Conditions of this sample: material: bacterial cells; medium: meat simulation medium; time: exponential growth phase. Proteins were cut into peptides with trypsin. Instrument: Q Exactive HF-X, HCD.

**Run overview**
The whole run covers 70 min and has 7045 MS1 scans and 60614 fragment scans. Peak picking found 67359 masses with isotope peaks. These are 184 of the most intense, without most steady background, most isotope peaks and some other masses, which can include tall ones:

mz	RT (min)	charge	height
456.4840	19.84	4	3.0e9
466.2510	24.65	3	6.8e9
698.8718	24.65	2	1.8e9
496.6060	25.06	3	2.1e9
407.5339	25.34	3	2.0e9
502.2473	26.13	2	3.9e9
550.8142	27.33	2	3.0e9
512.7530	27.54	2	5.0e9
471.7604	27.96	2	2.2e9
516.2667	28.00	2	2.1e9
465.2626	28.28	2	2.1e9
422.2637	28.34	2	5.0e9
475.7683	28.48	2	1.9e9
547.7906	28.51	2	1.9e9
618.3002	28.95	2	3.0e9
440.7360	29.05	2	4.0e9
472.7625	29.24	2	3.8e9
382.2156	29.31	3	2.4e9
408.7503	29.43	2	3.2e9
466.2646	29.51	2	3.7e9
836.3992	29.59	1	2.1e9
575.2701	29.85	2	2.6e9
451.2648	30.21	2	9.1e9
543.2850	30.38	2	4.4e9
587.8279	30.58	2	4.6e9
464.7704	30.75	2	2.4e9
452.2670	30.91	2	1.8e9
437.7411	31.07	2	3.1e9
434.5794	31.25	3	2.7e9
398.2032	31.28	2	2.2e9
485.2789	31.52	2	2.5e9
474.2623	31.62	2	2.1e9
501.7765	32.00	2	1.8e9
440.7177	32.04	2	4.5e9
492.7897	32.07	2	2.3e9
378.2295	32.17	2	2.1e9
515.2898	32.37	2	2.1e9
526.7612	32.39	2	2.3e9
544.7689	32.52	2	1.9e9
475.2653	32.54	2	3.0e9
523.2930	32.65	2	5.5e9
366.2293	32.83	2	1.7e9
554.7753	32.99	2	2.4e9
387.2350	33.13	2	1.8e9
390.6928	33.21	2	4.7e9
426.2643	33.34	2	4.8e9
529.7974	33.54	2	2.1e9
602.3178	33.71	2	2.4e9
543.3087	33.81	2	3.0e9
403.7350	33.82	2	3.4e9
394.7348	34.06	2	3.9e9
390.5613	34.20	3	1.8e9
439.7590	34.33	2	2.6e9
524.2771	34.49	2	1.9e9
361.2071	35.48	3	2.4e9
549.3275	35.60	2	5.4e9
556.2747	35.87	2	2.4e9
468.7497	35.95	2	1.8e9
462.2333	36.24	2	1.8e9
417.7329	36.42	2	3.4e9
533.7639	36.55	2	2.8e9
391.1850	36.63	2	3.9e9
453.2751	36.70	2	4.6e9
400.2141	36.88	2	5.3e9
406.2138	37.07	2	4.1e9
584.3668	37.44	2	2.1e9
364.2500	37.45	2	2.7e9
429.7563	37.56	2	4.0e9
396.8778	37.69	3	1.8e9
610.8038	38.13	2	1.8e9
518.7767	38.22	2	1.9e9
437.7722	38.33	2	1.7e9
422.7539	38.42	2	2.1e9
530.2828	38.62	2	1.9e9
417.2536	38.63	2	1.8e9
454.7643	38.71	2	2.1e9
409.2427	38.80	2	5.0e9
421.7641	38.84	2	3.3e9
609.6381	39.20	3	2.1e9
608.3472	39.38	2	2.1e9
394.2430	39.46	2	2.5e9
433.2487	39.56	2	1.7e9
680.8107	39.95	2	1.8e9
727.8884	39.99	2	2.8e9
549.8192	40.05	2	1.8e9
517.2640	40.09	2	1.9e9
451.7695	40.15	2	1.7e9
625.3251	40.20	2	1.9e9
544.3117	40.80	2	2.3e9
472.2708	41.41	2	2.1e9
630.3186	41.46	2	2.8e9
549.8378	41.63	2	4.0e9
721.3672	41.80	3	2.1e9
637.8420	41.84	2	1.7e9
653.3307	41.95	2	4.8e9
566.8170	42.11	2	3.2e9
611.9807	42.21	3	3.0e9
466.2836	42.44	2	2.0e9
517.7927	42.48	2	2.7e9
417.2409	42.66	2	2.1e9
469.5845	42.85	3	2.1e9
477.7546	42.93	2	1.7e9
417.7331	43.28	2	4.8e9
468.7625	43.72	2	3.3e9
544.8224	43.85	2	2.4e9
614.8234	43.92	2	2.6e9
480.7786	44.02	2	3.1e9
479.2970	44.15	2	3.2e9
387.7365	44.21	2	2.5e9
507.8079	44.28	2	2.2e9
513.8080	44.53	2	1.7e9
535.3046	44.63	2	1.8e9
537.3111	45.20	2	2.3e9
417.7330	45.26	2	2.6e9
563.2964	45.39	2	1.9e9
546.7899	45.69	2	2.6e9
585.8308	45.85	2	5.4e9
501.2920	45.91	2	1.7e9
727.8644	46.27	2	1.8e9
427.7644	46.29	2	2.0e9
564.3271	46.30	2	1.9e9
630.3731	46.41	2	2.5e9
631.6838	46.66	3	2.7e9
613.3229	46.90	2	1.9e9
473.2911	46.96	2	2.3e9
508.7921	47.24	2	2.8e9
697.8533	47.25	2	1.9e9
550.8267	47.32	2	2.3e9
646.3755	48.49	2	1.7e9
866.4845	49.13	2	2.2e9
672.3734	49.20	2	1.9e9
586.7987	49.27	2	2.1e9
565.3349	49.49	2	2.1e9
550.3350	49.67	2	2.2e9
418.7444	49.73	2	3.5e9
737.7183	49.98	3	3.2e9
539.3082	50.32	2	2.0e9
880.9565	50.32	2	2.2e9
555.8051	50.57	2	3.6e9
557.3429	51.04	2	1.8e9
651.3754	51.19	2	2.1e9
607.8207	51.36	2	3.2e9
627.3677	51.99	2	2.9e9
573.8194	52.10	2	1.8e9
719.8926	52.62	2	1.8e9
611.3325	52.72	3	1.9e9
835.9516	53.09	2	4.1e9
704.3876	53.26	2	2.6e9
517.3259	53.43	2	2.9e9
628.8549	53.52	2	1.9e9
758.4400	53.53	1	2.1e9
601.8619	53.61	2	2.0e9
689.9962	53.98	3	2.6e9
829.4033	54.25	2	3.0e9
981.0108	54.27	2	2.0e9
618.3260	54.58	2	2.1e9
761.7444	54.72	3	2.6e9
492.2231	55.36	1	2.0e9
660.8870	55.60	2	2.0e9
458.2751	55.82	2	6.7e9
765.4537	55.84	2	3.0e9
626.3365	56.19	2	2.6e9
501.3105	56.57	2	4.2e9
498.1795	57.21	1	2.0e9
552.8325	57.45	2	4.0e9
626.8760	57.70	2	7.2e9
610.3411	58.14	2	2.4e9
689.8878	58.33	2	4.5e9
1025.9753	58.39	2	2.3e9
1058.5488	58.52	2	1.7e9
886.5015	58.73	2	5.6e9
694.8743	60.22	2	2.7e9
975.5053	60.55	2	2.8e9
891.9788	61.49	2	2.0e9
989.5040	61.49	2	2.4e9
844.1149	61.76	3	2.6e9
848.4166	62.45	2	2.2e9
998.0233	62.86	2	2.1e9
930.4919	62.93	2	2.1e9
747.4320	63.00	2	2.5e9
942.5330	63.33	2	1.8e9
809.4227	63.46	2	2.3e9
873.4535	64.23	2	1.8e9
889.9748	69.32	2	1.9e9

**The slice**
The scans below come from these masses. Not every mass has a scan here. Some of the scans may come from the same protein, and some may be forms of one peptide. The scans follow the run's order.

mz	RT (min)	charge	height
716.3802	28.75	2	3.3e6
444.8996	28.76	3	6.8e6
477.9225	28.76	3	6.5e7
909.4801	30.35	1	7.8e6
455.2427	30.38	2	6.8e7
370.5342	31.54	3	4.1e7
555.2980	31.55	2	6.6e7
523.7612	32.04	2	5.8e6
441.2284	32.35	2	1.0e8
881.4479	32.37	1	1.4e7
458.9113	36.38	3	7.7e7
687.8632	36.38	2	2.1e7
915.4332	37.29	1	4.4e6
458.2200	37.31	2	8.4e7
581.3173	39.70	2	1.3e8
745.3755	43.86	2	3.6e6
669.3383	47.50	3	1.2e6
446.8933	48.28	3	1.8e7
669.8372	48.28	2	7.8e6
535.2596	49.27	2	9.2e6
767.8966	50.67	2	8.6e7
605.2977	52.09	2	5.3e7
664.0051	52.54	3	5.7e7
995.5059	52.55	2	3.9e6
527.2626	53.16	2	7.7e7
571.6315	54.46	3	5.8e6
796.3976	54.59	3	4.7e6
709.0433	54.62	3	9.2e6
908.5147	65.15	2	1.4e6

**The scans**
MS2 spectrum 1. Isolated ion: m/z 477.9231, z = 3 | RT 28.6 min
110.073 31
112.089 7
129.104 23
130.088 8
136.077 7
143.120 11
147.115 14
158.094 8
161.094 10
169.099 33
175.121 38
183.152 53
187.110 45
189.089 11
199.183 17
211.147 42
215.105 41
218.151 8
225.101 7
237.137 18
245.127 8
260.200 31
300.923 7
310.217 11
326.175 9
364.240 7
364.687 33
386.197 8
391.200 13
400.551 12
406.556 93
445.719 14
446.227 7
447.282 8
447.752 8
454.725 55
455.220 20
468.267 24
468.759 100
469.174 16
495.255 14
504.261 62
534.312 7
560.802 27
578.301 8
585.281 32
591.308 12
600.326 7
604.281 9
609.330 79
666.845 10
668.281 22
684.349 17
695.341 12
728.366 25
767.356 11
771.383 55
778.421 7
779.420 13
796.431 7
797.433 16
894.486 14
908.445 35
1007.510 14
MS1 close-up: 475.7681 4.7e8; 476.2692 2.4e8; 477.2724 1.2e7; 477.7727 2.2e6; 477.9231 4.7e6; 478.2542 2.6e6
Possible peptides:
  VDPIVHSVGHSER: very strong, 99%
Source protein: Valine--tRNA ligase (valS, A0ABP2B5J3)
Peaks accounted for: 175.121 = y1; 391.200 = y3; 585.281 = y5; 684.349 = y6; 771.383 = y7; 386.197 = y7++; 908.445 = y8; 454.725 = y8++; 1007.510 = y9; 504.261 = y9++; 560.802 = y10++; 609.330 = y11++; 406.556 = y11+++; 666.845 = y12++; 215.105 = b2; 158.094 = y1-NH3; 445.719 = y8-H2O++; 495.255 = y9-H2O++; 600.326 = y11-H2O++; 187.110 = a2; 183.152 = internal PI-CO; 211.147 = internal PI; 225.101 = internal HS; 237.137 = internal VH; 310.217 = internal PIV; 326.175 = internal DPI; 534.312 = internal PIVHS; 110.073 = imm H; 112.089 = imm R-NH3

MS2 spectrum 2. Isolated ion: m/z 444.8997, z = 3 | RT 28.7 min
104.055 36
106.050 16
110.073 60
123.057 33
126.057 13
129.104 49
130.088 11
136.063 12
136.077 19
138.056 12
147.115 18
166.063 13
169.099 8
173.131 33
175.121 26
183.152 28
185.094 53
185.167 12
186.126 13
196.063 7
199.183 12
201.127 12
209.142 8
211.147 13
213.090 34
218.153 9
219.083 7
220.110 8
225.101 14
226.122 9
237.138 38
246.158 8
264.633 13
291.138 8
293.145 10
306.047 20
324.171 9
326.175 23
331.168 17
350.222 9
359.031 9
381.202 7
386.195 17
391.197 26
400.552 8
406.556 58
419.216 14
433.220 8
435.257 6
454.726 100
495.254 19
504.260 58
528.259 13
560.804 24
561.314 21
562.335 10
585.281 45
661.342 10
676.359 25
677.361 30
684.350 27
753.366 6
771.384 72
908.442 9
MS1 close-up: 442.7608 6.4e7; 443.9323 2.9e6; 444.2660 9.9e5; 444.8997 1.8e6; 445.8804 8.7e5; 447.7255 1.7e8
Compared with scan 1, this peptide measures about 99.07 Da lighter. The two peak together, so the shorter may have broken off the longer in the ion source. The peaks in common include that scan's y6, y7, y7++, y8, y8++, y9++, y10++ and y11+++.
Possible peptides:
  DPIVHSVGHSER: very strong, 99%
Source protein: Valine--tRNA ligase (valS, A0ABP2B5J3)
Peaks accounted for: 175.121 = y1; 391.197 = y3; 528.259 = y4; 264.633 = y4++; 585.281 = y5; 293.145 = y5++; 684.350 = y6; 771.384 = y7; 386.195 = y7++; 908.442 = y8; 454.726 = y8++; 504.260 = y9++; 560.804 = y10++; 406.556 = y11+++; 213.090 = b2; 326.175 = b3; 753.366 = y7-H2O; 495.254 = y9-H2O++; 185.094 = a2; 183.152 = internal PI-CO; 209.142 = internal VH-CO; 211.147 = internal PI; 225.101 = internal HS; 237.138 = internal VH; 324.171 = internal VHS; 350.222 = internal IVH; 110.073 = imm H

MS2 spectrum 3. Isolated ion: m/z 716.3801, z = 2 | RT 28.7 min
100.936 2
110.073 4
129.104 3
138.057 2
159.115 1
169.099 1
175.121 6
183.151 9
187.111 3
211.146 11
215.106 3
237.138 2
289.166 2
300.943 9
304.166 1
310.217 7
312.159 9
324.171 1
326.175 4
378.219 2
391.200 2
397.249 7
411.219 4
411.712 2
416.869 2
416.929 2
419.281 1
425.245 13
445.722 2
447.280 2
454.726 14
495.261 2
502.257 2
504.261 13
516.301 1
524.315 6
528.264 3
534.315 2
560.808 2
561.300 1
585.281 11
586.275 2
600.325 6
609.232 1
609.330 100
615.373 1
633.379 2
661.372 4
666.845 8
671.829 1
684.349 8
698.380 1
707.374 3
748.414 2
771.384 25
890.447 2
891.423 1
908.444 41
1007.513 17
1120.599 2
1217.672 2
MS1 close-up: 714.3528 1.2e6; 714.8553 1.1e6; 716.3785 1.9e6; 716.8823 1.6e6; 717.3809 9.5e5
Same neutral mass as scan 1, in a different charge state and at about the same time. The peaks in common include that scan's y7, y8, y8++, y9, y9++, y10++, y11++ and y12++.
Possible peptides:
  VDPIVHSVGHSER: very strong, 99%
Source protein: Valine--tRNA ligase (valS, A0ABP2B5J3)
Peaks accounted for: 175.121 = y1; 304.166 = y2; 391.200 = y3; 528.264 = y4; 585.281 = y5; 684.349 = y6; 771.384 = y7; 908.444 = y8; 454.726 = y8++; 1007.513 = y9; 504.261 = y9++; 1120.599 = y10; 560.808 = y10++; 609.330 = y11++; 666.845 = y12++; 215.106 = b2; 312.159 = b3; 425.245 = b4; 524.315 = b5; 661.372 = b6; 748.414 = b7; 891.423 = y8-NH3; 445.722 = y8-H2O++; 600.325 = y11-H2O++; 187.111 = a2; 397.249 = a4; 633.379 = a6; 707.374 = parent-H2O++; 183.151 = internal PI-CO; 211.146 = internal PI; 237.138 = internal VH; 310.217 = internal PIV; 324.171 = internal VHS; 326.175 = internal DPI; 447.280 = internal PIVH; 110.073 = imm H

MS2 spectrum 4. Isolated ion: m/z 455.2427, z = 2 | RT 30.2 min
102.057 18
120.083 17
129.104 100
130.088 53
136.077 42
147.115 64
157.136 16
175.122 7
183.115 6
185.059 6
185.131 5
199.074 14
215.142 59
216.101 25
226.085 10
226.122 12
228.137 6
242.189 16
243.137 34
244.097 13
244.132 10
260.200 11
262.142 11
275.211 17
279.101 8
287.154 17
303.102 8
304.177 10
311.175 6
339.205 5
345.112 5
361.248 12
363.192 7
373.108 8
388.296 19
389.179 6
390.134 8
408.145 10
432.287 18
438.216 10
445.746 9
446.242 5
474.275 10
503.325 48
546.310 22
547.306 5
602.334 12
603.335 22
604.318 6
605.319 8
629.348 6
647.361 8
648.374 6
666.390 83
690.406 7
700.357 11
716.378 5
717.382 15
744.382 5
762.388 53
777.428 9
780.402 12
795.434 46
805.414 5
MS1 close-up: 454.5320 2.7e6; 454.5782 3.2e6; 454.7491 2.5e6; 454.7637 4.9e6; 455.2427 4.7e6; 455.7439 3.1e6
Possible peptides:
  NEYAATIK: very strong, 99%
Source protein: Valine--tRNA ligase (valS, A0ABP2B5J3)
Peaks accounted for: 147.115 = y1; 260.200 = y2; 361.248 = y3; 432.287 = y4; 503.325 = y5; 666.390 = y6; 795.434 = y7; 244.097 = b2; 129.104 = y1-H2O; 130.088 = y1-NH3; 242.189 = y2-H2O; 648.374 = y6-H2O; 777.428 = y7-H2O; 226.085 = b2-H2O; 390.134 = b3-NH3; 216.101 = a2; 446.242 = parent-H2O++; 226.122 = internal AAT-H2O; 244.132 = internal AAT; 102.057 = imm E; 136.077 = imm Y

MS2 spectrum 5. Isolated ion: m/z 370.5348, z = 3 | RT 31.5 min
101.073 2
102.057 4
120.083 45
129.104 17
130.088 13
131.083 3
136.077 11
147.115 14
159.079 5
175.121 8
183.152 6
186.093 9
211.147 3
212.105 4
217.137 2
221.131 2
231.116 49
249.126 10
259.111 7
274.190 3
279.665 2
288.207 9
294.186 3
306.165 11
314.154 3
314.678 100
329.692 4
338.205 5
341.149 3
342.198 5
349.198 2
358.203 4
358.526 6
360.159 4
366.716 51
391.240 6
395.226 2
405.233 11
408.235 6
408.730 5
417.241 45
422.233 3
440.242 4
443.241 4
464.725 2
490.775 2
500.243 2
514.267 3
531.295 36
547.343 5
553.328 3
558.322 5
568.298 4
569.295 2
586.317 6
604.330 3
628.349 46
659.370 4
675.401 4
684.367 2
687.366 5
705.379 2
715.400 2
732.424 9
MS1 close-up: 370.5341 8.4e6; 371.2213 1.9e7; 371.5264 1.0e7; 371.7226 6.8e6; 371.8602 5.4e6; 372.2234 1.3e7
Possible peptides:
  EFTGQRPFK: very strong, 99%
Source protein: Valine--tRNA ligase (valS, A0ABP2B5J3)
Peaks accounted for: 147.115 = y1; 294.186 = y2; 391.240 = y3; 547.343 = y4; 675.401 = y5; 338.205 = y5++; 732.424 = y6; 366.716 = y6++; 417.241 = y7++; 490.775 = y8++; 129.104 = y1-H2O; 130.088 = y1-NH3; 329.692 = y5-NH3++; 715.400 = y6-NH3; 358.203 = y6-NH3++; 408.235 = y7-H2O++; 408.730 = y7-NH3++; 259.111 = b2-H2O; 360.159 = b3-H2O; 102.057 = a1; 249.126 = a2; 443.241 = internal TGQR; 101.073 = imm Q; 120.083 = imm F

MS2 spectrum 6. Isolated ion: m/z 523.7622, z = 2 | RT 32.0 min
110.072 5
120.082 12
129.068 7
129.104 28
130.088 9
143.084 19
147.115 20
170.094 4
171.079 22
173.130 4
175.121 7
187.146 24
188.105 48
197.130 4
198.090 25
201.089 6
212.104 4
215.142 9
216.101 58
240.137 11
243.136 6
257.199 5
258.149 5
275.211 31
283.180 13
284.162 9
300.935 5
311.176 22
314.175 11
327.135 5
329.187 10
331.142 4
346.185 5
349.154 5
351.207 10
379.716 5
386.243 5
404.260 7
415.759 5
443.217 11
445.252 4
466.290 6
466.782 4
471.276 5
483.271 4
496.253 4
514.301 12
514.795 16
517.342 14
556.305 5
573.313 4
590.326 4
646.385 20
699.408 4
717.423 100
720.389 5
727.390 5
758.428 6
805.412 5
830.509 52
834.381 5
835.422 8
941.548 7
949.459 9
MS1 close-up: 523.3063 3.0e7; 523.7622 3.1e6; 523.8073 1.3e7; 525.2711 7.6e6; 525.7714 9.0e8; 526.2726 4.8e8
Possible peptides:
  PNDFQVGNR: strong, 90%
Source protein: Valine--tRNA ligase (valS, A0ABP2B5J3)
Peaks accounted for: 175.121 = y1; 346.185 = y3; 445.252 = y4; 573.313 = y5; 720.389 = y6; 835.422 = y7; 949.459 = y8; 212.104 = b2; 327.135 = b3; 120.082 = imm F

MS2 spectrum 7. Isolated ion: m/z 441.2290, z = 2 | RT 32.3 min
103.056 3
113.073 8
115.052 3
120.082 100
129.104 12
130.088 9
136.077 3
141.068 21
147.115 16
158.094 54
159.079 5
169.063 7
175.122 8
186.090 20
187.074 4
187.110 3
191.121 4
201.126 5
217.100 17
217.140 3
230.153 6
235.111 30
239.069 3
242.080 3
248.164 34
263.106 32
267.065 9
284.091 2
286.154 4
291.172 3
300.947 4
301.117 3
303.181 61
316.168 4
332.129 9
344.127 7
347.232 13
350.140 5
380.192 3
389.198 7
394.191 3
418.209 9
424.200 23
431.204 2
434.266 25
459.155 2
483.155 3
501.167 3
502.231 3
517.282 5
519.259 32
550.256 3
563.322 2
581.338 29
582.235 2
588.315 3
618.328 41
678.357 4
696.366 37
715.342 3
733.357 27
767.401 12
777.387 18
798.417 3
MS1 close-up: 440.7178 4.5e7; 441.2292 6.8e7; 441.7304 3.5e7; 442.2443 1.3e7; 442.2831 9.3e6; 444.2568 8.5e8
Possible peptides:
  NADFSVTK: very strong, 99%
Source protein: Valine--tRNA ligase (valS, A0ABP2B5J3)
Peaks accounted for: 147.115 = y1; 248.164 = y2; 347.232 = y3; 434.266 = y4; 581.338 = y5; 291.172 = y5++; 696.366 = y6; 767.401 = y7; 186.090 = b2; 301.117 = b3; 129.104 = y1-H2O; 130.088 = y1-NH3; 230.153 = y2-H2O; 563.322 = y5-H2O; 678.357 = y6-H2O; 169.063 = b2-NH3; 284.091 = b3-NH3; 158.094 = a2; 159.079 = internal AD-CO; 187.074 = internal AD; 187.110 = internal SV; 201.126 = internal VT; 217.100 = internal FS-H2O; 235.111 = internal FS; 332.129 = internal DFS-H2O; 350.140 = internal DFS; 120.082 = imm F
Likely also present: FDVTDQR (2+), giving 175.122 = y1; 263.106 = b2; 303.181 = y2; 418.209 = y3; 519.259 = y4; 618.328 = y5; 733.357 = y6

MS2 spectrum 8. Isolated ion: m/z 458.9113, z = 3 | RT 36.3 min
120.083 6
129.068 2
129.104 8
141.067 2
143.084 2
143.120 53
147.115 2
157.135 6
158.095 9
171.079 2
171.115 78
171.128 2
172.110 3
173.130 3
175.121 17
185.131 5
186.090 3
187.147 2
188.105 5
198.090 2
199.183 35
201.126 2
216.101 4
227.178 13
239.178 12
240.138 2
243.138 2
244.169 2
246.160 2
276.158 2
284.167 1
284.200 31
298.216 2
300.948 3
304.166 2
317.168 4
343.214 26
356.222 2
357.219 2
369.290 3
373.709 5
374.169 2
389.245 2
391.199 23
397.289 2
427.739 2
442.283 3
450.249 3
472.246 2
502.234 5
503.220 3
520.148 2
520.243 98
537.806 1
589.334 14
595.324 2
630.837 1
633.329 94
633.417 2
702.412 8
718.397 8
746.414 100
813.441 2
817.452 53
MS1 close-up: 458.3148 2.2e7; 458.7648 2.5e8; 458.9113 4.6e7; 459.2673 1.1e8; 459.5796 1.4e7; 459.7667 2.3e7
Possible peptides:
  NADEKVEFVPAR: very strong, 99%
Source protein: Valine--tRNA ligase (valS, A0ABP2B5J3)
Peaks accounted for: 175.121 = y1; 246.160 = y2; 343.214 = y3; 172.110 = y3++; 442.283 = y4; 718.397 = y6; 537.806 = y9++; 595.324 = y10++; 630.837 = y11++; 186.090 = b2; 158.095 = a2; 120.083 = imm F

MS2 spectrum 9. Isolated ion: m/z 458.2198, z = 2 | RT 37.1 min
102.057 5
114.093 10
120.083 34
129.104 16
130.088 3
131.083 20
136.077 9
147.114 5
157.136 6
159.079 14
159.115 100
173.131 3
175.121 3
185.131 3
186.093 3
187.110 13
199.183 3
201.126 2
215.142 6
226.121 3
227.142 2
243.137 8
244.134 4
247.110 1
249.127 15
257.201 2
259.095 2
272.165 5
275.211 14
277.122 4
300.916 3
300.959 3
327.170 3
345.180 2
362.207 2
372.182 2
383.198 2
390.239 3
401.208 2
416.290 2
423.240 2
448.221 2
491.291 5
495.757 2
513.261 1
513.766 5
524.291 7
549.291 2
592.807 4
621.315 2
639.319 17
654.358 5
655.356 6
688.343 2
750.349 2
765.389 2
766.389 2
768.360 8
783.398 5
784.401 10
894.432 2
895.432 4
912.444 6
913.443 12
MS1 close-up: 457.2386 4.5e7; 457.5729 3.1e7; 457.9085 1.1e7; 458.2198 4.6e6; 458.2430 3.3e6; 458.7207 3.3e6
Possible peptides:
  FEDTFTR: very strong, 99%
Source protein: Valine--tRNA ligase (valS, A0ABP2B5J3)
Peaks accounted for: 175.121 = y1; 423.240 = y3; 524.291 = y4; 639.319 = y5; 768.360 = y6; 277.122 = b2; 750.349 = y6-H2O; 249.127 = a2; 102.057 = imm E; 120.083 = imm F
Likely also present: SVSALEEYTDKK (3+), giving 147.114 = y1; 187.110 = b2; 275.211 = y2; 345.180 = b4; 390.239 = y3; 491.291 = y4; 654.358 = y5; 783.398 = y6; 912.444 = y7

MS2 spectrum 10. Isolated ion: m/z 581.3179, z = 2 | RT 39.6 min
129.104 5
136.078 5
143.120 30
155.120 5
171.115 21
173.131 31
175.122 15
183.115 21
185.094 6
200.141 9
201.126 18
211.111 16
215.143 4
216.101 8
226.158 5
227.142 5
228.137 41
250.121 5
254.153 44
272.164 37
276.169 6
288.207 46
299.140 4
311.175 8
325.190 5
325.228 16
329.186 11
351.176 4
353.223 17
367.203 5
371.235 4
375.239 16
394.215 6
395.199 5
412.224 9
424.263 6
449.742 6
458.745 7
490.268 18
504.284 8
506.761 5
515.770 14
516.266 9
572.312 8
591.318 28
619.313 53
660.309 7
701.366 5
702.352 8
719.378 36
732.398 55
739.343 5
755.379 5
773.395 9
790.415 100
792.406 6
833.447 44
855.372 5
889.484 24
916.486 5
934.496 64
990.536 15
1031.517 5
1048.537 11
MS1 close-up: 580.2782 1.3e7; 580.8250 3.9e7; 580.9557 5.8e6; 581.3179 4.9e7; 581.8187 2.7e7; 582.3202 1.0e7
Possible peptides:
  LNTTIEDVTR: very strong, 99%
Source protein: Valine--tRNA ligase (valS, A0ABP2B5J3)
Peaks accounted for: 175.122 = y1; 276.169 = y2; 375.239 = y3; 490.268 = y4; 619.313 = y5; 732.398 = y6; 833.447 = y7; 934.496 = y8; 1048.537 = y9; 228.137 = b2; 329.186 = b3; 916.486 = y8-H2O; 458.745 = y8-H2O++; 1031.517 = y9-NH3; 515.770 = y9-H2O++; 516.266 = y9-NH3++; 211.111 = b2-NH3; 311.175 = b3-H2O; 412.224 = b4-H2O; 200.141 = a2; 572.312 = parent-H2O++
Likely also present: GLTVAQSTDLR (2+), giving 171.115 = b2; 272.164 = b3; 288.207 = y2; 371.235 = b4; 504.284 = y4; 591.318 = y5; 719.378 = y6; 790.415 = y7; 889.484 = y8; 990.536 = y9

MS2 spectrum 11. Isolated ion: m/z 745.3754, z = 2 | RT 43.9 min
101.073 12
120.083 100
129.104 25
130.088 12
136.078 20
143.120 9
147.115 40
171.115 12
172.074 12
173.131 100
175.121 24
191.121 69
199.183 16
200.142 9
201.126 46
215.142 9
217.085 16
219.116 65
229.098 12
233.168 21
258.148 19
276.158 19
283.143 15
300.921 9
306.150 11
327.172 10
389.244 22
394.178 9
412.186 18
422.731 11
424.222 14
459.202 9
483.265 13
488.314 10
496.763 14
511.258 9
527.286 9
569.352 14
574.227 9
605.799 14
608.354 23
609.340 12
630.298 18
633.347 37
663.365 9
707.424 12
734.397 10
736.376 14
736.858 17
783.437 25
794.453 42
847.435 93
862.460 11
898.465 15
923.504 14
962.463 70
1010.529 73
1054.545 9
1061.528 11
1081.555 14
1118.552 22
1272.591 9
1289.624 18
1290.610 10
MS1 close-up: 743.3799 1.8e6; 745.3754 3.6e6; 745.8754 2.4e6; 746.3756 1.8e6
Possible peptides:
  SLGNGVDPM[Oxidation]DVIEK: very strong, 99%
Source protein: Valine--tRNA ligase (valS, A0ABP2B5J3)
Peaks accounted for: 147.115 = y1; 276.158 = y2; 389.244 = y3; 488.314 = y4; 847.435 = y7; 424.222 = y7++; 962.463 = y8; 1061.528 = y9; 1118.552 = y10; 1289.624 = y12; 201.126 = b2; 258.148 = b3; 129.104 = y1-H2O; 130.088 = y1-NH3; 783.437 = y7-CH4SO; 898.465 = y8-CH4SO; 1272.591 = y12-NH3; 412.186 = b5-NH3; 511.258 = b6-NH3; 173.131 = a2; 736.376 = parent-H2O++; 736.858 = parent-NH3++; 229.098 = internal GNG

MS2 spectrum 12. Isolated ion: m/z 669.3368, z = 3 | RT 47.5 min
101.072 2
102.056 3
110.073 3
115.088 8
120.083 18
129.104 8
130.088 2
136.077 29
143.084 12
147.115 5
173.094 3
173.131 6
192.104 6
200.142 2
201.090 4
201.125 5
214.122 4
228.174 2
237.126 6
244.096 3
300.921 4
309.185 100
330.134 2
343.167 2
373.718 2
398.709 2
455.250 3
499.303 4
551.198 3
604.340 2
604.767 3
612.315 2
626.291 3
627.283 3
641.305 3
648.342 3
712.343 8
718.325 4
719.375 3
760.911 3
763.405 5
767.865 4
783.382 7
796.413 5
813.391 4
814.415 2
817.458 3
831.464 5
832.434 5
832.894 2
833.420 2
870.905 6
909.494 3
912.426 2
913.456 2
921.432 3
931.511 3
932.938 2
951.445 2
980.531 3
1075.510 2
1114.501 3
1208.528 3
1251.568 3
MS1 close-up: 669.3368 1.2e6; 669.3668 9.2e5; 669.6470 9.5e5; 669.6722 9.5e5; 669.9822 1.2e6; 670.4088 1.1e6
Possible peptides:
  YPVVHAELANEAAEM[Oxidation]AFK: strong, 90%
Source protein: Valine--tRNA ligase (valS, A0ABP2B5J3)
Peaks accounted for: 147.115 = y1; 641.305 = y5; 712.343 = y6; 783.382 = y7; 912.426 = y8; 796.413 = b7; 398.709 = b7++; 909.494 = b8; 455.250 = b8++; 980.531 = b9; 612.315 = b11++; 129.104 = y1-H2O; 130.088 = y1-NH3; 648.342 = y6-CH4SO; 913.456 = y17-NH3++; 102.056 = imm E; 110.073 = imm H; 120.083 = imm F; 136.077 = imm Y

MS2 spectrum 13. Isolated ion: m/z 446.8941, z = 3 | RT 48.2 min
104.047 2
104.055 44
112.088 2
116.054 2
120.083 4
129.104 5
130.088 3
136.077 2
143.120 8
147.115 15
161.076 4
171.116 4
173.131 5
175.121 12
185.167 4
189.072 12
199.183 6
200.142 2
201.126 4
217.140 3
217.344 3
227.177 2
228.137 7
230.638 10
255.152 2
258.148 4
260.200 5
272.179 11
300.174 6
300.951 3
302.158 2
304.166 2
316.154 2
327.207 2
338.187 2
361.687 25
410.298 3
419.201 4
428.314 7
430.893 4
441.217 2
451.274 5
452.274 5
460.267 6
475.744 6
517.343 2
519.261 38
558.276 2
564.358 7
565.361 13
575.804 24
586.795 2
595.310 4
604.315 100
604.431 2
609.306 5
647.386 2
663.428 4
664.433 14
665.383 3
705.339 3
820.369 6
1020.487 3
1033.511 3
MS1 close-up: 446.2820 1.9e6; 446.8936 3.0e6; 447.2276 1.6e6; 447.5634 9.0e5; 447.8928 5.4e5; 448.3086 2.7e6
Possible peptides:
  MGLSLDFDRER: very strong, 99%
Source protein: Valine--tRNA ligase (valS, A0ABP2B5J3)
Peaks accounted for: 175.121 = y1; 304.166 = y2; 460.267 = y3; 230.638 = y3++; 361.687 = y5++; 419.201 = y6++; 475.744 = y7++; 519.261 = y8++; 575.804 = y9++; 604.315 = y10++; 189.072 = b2; 302.158 = b3; 558.276 = y4-NH3; 705.339 = y5-NH3; 820.369 = y6-NH3; 1020.487 = y8-NH3; 595.310 = y10-H2O++; 161.076 = a2; 441.217 = parent-NH3+++; 143.120 = internal GL-CO; 171.116 = internal GL; 173.131 = internal LS-CO; 201.126 = internal LS; 258.148 = internal GLS; 316.154 = internal SLD; 104.055 = imm M; 112.088 = imm R-NH3; 120.083 = imm F

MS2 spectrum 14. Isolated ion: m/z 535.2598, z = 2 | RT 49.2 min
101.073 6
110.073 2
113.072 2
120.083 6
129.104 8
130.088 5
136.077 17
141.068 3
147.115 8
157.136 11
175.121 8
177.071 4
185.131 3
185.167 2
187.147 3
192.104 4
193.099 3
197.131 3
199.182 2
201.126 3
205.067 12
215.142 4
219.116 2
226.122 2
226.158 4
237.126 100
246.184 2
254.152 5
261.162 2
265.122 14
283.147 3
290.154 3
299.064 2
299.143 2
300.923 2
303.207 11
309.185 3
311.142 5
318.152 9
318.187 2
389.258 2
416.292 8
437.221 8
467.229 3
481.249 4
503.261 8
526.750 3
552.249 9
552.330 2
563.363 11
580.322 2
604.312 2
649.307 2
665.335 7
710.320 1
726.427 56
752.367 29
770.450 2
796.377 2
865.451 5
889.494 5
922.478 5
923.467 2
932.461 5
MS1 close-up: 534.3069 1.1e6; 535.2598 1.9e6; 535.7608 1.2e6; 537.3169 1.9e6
Possible peptides:
  M[Oxidation]GLSLDFDR: very strong, 99%
Source protein: Valine--tRNA ligase (valS, A0ABP2B5J3)
Peaks accounted for: 175.121 = y1; 437.221 = y3; 552.249 = y4; 665.335 = y5; 752.367 = y6; 865.451 = y7; 922.478 = y8; 205.067 = b2; 318.152 = b3; 141.068 = b2-CH4SO; 254.152 = b3-CH4SO; 177.071 = a2; 290.154 = a3; 503.261 = parent-CH4SO++; 526.750 = parent-NH3++; 120.083 = imm F

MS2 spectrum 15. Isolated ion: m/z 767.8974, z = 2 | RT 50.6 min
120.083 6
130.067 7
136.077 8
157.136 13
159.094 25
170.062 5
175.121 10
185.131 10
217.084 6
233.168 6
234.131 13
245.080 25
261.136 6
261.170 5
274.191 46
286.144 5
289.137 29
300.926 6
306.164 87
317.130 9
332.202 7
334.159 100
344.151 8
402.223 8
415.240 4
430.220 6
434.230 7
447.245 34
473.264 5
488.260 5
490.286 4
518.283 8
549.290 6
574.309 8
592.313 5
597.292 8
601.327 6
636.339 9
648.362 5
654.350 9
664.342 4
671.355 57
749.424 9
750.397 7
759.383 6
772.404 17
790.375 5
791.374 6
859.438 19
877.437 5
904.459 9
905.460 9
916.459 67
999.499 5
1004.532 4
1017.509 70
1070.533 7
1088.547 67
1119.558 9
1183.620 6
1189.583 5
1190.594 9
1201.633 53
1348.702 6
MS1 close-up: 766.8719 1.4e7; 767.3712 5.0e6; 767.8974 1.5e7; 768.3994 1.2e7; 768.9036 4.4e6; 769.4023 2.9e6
Possible peptides:
  WFLATGSTPGQDVR: very strong, 99%
Source protein: Valine--tRNA ligase (valS, A0ABP2B5J3)
Peaks accounted for: 175.121 = y1; 274.191 = y2; 671.355 = y6; 772.404 = y7; 859.438 = y8; 430.220 = y8++; 916.459 = y9; 1017.509 = y10; 1088.547 = y11; 1201.633 = y12; 1348.702 = y13; 334.159 = b2; 447.245 = b3; 518.283 = b4; 999.499 = y10-H2O; 1070.533 = y11-H2O; 1183.620 = y12-H2O; 592.313 = y12-H2O++; 306.164 = a2; 490.286 = a4; 759.383 = parent-NH3++; 157.136 = internal LA-CO; 185.131 = internal LA; 286.144 = internal STP; 332.202 = internal FLA; 120.083 = imm F; 159.094 = imm W

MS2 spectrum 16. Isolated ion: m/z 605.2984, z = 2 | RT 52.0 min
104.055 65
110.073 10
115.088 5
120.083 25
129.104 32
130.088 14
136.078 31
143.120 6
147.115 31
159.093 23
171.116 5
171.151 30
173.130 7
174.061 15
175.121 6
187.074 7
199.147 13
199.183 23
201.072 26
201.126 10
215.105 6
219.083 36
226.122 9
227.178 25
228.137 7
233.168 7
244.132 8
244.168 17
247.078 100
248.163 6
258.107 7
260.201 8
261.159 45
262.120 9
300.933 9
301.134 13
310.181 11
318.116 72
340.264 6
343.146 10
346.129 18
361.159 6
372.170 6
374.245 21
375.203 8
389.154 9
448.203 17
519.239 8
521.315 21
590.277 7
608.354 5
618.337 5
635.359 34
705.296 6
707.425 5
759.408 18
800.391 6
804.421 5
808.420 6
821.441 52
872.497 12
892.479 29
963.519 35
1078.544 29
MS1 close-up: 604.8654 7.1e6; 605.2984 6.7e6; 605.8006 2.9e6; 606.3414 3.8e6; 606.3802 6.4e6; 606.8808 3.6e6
Possible peptides:
  MDAAWNFINK: very strong, 99%
Source protein: Valine--tRNA ligase (valS, A0ABP2B5J3)
Peaks accounted for: 147.115 = y1; 261.159 = y2; 374.245 = y3; 521.315 = y4; 635.359 = y5; 821.441 = y6; 892.479 = y7; 963.519 = y8; 1078.544 = y9; 247.078 = b2; 318.116 = b3; 389.154 = b4; 129.104 = y1-H2O; 130.088 = y1-NH3; 244.132 = y2-NH3; 618.337 = y5-NH3; 804.421 = y6-NH3; 219.083 = a2; 361.159 = a4; 187.074 = internal DA; 228.137 = internal IN; 262.120 = internal NF; 301.134 = internal WN; 372.170 = internal AWN; 448.203 = internal WNF; 519.239 = internal AWNF; 104.055 = imm M; 120.083 = imm F; 159.093 = imm W

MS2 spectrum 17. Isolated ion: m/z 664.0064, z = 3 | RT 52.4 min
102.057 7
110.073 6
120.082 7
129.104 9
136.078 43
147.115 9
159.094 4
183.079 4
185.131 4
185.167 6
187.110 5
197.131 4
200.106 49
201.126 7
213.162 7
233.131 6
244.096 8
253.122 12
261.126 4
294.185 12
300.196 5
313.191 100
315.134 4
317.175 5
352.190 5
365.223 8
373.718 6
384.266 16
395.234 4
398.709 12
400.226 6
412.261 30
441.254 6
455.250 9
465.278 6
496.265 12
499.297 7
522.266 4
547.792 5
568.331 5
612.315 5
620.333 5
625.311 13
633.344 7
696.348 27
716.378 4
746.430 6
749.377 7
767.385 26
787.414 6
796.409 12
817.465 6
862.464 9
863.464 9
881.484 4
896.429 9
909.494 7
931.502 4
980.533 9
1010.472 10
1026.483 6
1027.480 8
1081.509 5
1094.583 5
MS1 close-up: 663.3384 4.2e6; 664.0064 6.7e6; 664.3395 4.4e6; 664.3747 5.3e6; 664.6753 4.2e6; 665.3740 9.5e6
Relative to scan 12, the neutral mass is about 15.99 Da lighter. Shared peaks include scan 12's b7, b7++, b8, b8++, b9, b11++ and y1. Moved by the same mass: that scan's y5 to 625.311, y6 to 696.348, y7 to 767.385, y8 to 896.429.
Possible peptides:
  YPVVHAELANEAAEMAFK: very strong, 99%
Source protein: Valine--tRNA ligase (valS, A0ABP2B5J3)
Peaks accounted for: 147.115 = y1; 294.185 = y2; 365.223 = y3; 496.265 = y4; 625.311 = y5; 696.348 = y6; 767.385 = y7; 896.429 = y8; 1010.472 = y9; 1081.509 = y10; 261.126 = b2; 796.409 = b7; 398.709 = b7++; 909.494 = b8; 455.250 = b8++; 980.533 = b9; 1094.583 = b10; 547.792 = b10++; 612.315 = b11++; 129.104 = y1-H2O; 749.377 = y7-H2O; 441.254 = b4-H2O; 233.131 = a2; 185.131 = internal LA; 197.131 = internal PV; 244.096 = internal NE; 315.134 = internal ANE; 633.344 = internal PVVHAE; 102.057 = imm E; 110.073 = imm H; 120.082 = imm F; 136.078 = imm Y
Likely also present: HIGFIGGDNDVLELDGTSK (3+), giving 568.331 = b5; 620.333 = y6; 862.464 = y8; 1026.483 = b10

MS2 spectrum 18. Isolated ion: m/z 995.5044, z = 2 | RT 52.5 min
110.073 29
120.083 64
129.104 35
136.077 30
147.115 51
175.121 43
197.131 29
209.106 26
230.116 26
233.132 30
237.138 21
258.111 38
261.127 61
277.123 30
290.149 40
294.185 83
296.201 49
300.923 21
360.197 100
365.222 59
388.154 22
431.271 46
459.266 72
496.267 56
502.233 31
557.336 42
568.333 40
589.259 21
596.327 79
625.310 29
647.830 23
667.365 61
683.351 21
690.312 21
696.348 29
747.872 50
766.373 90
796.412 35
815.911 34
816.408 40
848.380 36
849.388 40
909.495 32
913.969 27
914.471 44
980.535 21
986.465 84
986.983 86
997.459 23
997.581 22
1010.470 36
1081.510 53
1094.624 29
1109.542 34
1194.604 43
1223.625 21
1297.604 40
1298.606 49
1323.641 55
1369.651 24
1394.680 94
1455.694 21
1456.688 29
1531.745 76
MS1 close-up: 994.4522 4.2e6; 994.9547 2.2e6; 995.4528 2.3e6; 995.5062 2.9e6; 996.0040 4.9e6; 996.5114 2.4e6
The same neutral mass as scan 17, at another charge and at about the same time. Recurring here: that scan's y1, y2, y3, y4, y5, y6, y9 and y10.
Possible peptides:
  YPVVHAELANEAAEMAFK: very strong, 99%
Source protein: Valine--tRNA ligase (valS, A0ABP2B5J3)
Peaks accounted for: 147.115 = y1; 294.185 = y2; 365.222 = y3; 496.267 = y4; 625.310 = y5; 696.348 = y6; 1010.470 = y9; 1081.510 = y10; 1194.604 = y11; 1323.641 = y12; 1394.680 = y13; 1531.745 = y14; 766.373 = y14++; 815.911 = y15++; 913.969 = y17++; 261.127 = b2; 360.197 = b3; 459.266 = b4; 596.327 = b5; 667.365 = b6; 796.412 = b7; 909.495 = b8; 980.535 = b9; 1223.625 = b11; 647.830 = b12++; 683.351 = b13++; 747.872 = b14++; 129.104 = y1-H2O; 233.132 = a2; 431.271 = a4; 568.333 = a5; 986.983 = parent-NH3++; 197.131 = internal PV; 209.106 = internal HA; 237.138 = internal VH; 296.201 = internal PVV; 110.073 = imm H; 120.083 = imm F; 136.077 = imm Y; 816.408 = y15++ 13C; 914.471 = y17++ 13C

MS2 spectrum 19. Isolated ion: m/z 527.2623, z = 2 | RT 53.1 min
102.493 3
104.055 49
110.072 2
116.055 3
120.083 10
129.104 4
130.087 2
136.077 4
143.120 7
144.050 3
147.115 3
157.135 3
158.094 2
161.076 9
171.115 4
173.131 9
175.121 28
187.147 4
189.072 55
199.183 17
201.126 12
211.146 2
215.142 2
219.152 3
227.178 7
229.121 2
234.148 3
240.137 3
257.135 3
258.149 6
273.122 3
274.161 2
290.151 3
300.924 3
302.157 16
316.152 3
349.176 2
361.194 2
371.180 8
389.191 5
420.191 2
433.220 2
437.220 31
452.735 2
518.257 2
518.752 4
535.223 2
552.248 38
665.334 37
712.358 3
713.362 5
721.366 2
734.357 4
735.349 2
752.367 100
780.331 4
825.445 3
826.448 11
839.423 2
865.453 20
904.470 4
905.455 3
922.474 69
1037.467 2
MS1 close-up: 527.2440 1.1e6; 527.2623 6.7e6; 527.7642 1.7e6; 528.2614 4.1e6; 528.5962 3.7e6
Relative to scan 14, the neutral mass is about 16.00 Da lighter. Shared peaks include that scan's y1, y3, y4, y5, y6, y7 and y8. Moved by the same mass: that scan's b2 to 189.072, b3 to 302.157.
Possible peptides:
  MGLSLDFDR: very strong, 99%
Source protein: Valine--tRNA ligase (valS, A0ABP2B5J3)
Peaks accounted for: 175.121 = y1; 290.151 = y2; 437.220 = y3; 552.248 = y4; 665.334 = y5; 752.367 = y6; 865.453 = y7; 922.474 = y8; 189.072 = b2; 302.157 = b3; 389.191 = b4; 158.094 = y1-NH3; 273.122 = y2-NH3; 420.191 = y3-NH3; 535.223 = y4-NH3; 734.357 = y6-H2O; 904.470 = y8-H2O; 905.455 = y8-NH3; 452.735 = y8-H2O++; 371.180 = b4-H2O; 161.076 = a2; 274.161 = a3; 361.194 = a4; 518.257 = parent-H2O++; 518.752 = parent-NH3++; 143.120 = internal GL-CO; 171.115 = internal GL; 173.131 = internal LS-CO; 201.126 = internal LS; 229.121 = internal LD; 240.137 = internal GLS-H2O; 258.149 = internal GLS; 316.152 = internal SLD; 104.055 = imm M; 120.083 = imm F

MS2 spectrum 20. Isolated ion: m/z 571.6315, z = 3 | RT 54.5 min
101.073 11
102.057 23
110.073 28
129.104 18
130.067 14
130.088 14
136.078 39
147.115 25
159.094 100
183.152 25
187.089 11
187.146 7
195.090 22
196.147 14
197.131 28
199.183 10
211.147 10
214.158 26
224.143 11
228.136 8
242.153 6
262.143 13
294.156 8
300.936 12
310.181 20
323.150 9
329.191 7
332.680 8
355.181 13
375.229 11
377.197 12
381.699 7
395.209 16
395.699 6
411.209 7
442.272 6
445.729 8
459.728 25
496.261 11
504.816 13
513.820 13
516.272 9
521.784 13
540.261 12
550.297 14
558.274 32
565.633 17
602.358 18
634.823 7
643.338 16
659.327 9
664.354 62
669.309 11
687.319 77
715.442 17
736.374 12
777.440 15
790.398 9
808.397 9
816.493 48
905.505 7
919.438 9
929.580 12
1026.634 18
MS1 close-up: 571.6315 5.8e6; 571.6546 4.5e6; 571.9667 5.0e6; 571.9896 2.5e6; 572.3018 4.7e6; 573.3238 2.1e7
Possible peptides:
  QLWWGHQIPAWYK: strong, 90%
Source protein: Valine--tRNA ligase (valS, A0ABP2B5J3)
Peaks accounted for: 147.115 = y1; 310.181 = y2; 496.261 = y3; 664.354 = y5; 332.680 = y5++; 777.440 = y6; 905.505 = y7; 521.784 = y8++; 550.297 = y9++; 643.338 = y10++; 736.374 = y11++; 242.153 = b2; 808.397 = b6; 129.104 = y1-H2O; 130.088 = y1-NH3; 634.823 = y10-NH3++; 224.143 = b2-H2O; 411.209 = b3-NH3; 790.398 = b6-H2O; 395.699 = b6-H2O++; 919.438 = b7-NH3; 459.728 = b7-H2O++; 516.272 = b8-H2O++; 101.073 = a1; 214.158 = a2; 565.633 = parent-H2O+++; 183.152 = internal IP-CO; 211.147 = internal IP; 323.150 = internal GHQ; 355.181 = internal PAW; 110.073 = imm H; 136.078 = imm Y; 159.094 = imm W
Likely also present: HGVTYEPLTLNILDK (3+), giving 195.090 = b2; 262.143 = y2; 375.229 = y3; 395.209 = b4; 558.274 = b5; 602.358 = y5; 687.319 = b6; 715.442 = y6; 816.493 = y7; 929.580 = y8; 1026.634 = y9

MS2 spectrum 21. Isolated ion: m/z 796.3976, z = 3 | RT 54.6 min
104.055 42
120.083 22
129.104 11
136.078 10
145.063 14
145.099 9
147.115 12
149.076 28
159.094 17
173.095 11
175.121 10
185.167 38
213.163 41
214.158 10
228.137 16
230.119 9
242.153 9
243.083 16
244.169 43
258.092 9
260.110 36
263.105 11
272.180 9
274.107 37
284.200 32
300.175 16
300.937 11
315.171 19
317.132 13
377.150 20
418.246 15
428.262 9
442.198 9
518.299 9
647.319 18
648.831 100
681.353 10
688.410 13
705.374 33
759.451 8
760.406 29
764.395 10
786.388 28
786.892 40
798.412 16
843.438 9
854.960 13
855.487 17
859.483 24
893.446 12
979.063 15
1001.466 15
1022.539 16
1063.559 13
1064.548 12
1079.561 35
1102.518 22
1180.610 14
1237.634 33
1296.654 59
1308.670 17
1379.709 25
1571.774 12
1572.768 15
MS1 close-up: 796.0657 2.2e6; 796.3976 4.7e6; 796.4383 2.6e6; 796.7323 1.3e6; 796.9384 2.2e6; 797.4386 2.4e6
Possible peptides:
  MQGM[Oxidation]DVLWLPGMDHAGIATQAK selected as M+1: strong, 90%
Source protein: Valine--tRNA ligase (valS, A0ABP2B5J3)
Peaks accounted for: 147.115 = y1; 518.299 = y5; 688.410 = y7; 759.451 = y8; 1296.654 = y13; 648.831 = y13++; 705.374 = y14++; 798.412 = y15++; 854.960 = y16++; 260.110 = b2; 317.132 = b3; 129.104 = y1-H2O; 243.083 = b2-NH3; 242.153 = internal AGI; 104.055 = imm M; 159.094 = imm W

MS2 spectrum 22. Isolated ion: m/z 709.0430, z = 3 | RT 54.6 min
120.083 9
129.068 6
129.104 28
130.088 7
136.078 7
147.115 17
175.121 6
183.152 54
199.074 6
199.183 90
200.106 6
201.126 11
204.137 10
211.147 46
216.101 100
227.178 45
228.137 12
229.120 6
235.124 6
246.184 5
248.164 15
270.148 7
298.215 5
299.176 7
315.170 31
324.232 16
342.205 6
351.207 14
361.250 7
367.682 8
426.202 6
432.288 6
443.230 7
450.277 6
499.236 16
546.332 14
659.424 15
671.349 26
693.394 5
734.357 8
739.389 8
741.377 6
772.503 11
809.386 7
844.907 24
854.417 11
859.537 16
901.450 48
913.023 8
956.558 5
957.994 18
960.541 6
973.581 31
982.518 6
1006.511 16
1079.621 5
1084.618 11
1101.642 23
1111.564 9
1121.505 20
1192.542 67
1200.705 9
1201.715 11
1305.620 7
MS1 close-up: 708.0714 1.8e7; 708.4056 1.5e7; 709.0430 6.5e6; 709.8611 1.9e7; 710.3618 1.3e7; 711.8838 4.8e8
Possible peptides:
  IPIIADEYVEKDFGTGMVK: very strong, 99%
Source protein: Valine--tRNA ligase (valS, A0ABP2B5J3)
Peaks accounted for: 147.115 = y1; 246.184 = y2; 739.389 = y7; 854.417 = y8; 982.518 = y9; 1111.564 = y10; 809.386 = y14++; 844.907 = y15++; 901.450 = y16++; 957.994 = y17++; 1006.511 = y18++; 671.349 = y18+++; 211.147 = b2; 324.232 = b3; 129.104 = y1-H2O; 130.088 = y1-NH3; 183.152 = a2; 216.101 = internal GTG; 298.215 = internal IIA; 120.083 = imm F; 136.078 = imm Y

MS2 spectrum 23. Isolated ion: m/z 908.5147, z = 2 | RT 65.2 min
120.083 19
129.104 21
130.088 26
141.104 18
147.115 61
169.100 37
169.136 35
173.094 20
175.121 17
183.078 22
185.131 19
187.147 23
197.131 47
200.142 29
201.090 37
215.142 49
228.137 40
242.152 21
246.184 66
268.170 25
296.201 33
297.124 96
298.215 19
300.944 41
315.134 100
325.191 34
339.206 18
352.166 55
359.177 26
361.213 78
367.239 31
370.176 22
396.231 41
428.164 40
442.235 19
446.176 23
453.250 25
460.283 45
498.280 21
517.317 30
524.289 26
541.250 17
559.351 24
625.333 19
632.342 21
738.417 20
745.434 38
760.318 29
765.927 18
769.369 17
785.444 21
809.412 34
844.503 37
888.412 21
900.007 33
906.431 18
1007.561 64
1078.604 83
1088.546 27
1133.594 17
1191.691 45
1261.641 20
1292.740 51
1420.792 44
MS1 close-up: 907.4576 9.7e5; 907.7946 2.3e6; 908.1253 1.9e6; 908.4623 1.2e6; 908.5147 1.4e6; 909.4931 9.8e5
Possible peptides:
  APVQQTLAYVLDQTLR: very strong, 99%
Source protein: Valine--tRNA ligase (valS, A0ABP2B5J3)
Peaks accounted for: 175.121 = y1; 517.317 = y4; 632.342 = y5; 745.434 = y6; 844.503 = y7; 1007.561 = y8; 1078.604 = y9; 1191.691 = y10; 1292.740 = y11; 1420.792 = y12; 169.100 = b2; 268.170 = b3; 396.231 = b4; 524.289 = b5; 625.333 = b6; 738.417 = b7; 765.927 = y13-H2O++; 141.104 = a2; 900.007 = parent-NH3++; 325.191 = internal PVQ; 453.250 = internal PVQQ

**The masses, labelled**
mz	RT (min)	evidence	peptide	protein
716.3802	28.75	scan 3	VDPIVHSVGHSER	valS
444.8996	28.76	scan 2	DPIVHSVGHSER	valS
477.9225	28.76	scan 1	VDPIVHSVGHSER	valS
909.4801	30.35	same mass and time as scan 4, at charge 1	NEYAATIK	valS
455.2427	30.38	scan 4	NEYAATIK	valS
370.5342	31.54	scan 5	EFTGQRPFK	valS
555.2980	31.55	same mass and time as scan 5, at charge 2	EFTGQRPFK	valS
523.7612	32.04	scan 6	PNDFQVGNR	valS
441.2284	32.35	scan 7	NADFSVTK	valS
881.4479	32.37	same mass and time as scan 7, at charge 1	NADFSVTK	valS
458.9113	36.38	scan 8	NADEKVEFVPAR	valS
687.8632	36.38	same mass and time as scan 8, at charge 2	NADEKVEFVPAR	valS
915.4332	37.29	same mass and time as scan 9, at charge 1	FEDTFTR	valS
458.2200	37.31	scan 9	FEDTFTR	valS
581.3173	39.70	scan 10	LNTTIEDVTR	valS
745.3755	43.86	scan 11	SLGNGVDPM[Oxidation]DVIEK	valS
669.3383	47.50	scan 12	YPVVHAELANEAAEM[Oxidation]AFK	valS
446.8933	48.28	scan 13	MGLSLDFDRER	valS
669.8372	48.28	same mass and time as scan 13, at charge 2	MGLSLDFDRER	valS
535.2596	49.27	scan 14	M[Oxidation]GLSLDFDR	valS
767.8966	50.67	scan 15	WFLATGSTPGQDVR	valS
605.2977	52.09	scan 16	MDAAWNFINK	valS
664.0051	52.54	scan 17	YPVVHAELANEAAEMAFK	valS
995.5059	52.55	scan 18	YPVVHAELANEAAEMAFK	valS
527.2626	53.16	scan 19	MGLSLDFDR	valS
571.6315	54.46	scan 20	QLWWGHQIPAWYK	valS
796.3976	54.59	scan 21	MQGM[Oxidation]DVLWLPGMDHAGIATQAK selected as M+1	valS
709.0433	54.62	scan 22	IPIIADEYVEKDFGTGMVK	valS
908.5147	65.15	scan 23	APVQQTLAYVLDQTLR	valS

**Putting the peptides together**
- Scans 1, 2, 3, 4, 5, 6, 7, 8, 9, 10, 11, 12, 13, 14, 15, 16, 17, 18, 19, 20, 21, 22 and 23: 19 peptides of Valine--tRNA ligase (valS, A0ABP2B5J3). These scans cover residues 78-99, 128-135, 141-151, 267-285, 292-300, 347-359, 389-407, 420-432, 513-521, 540-553, 561-574, 580-589, 626-635, 676-691 and 715-740 of its 894 residues.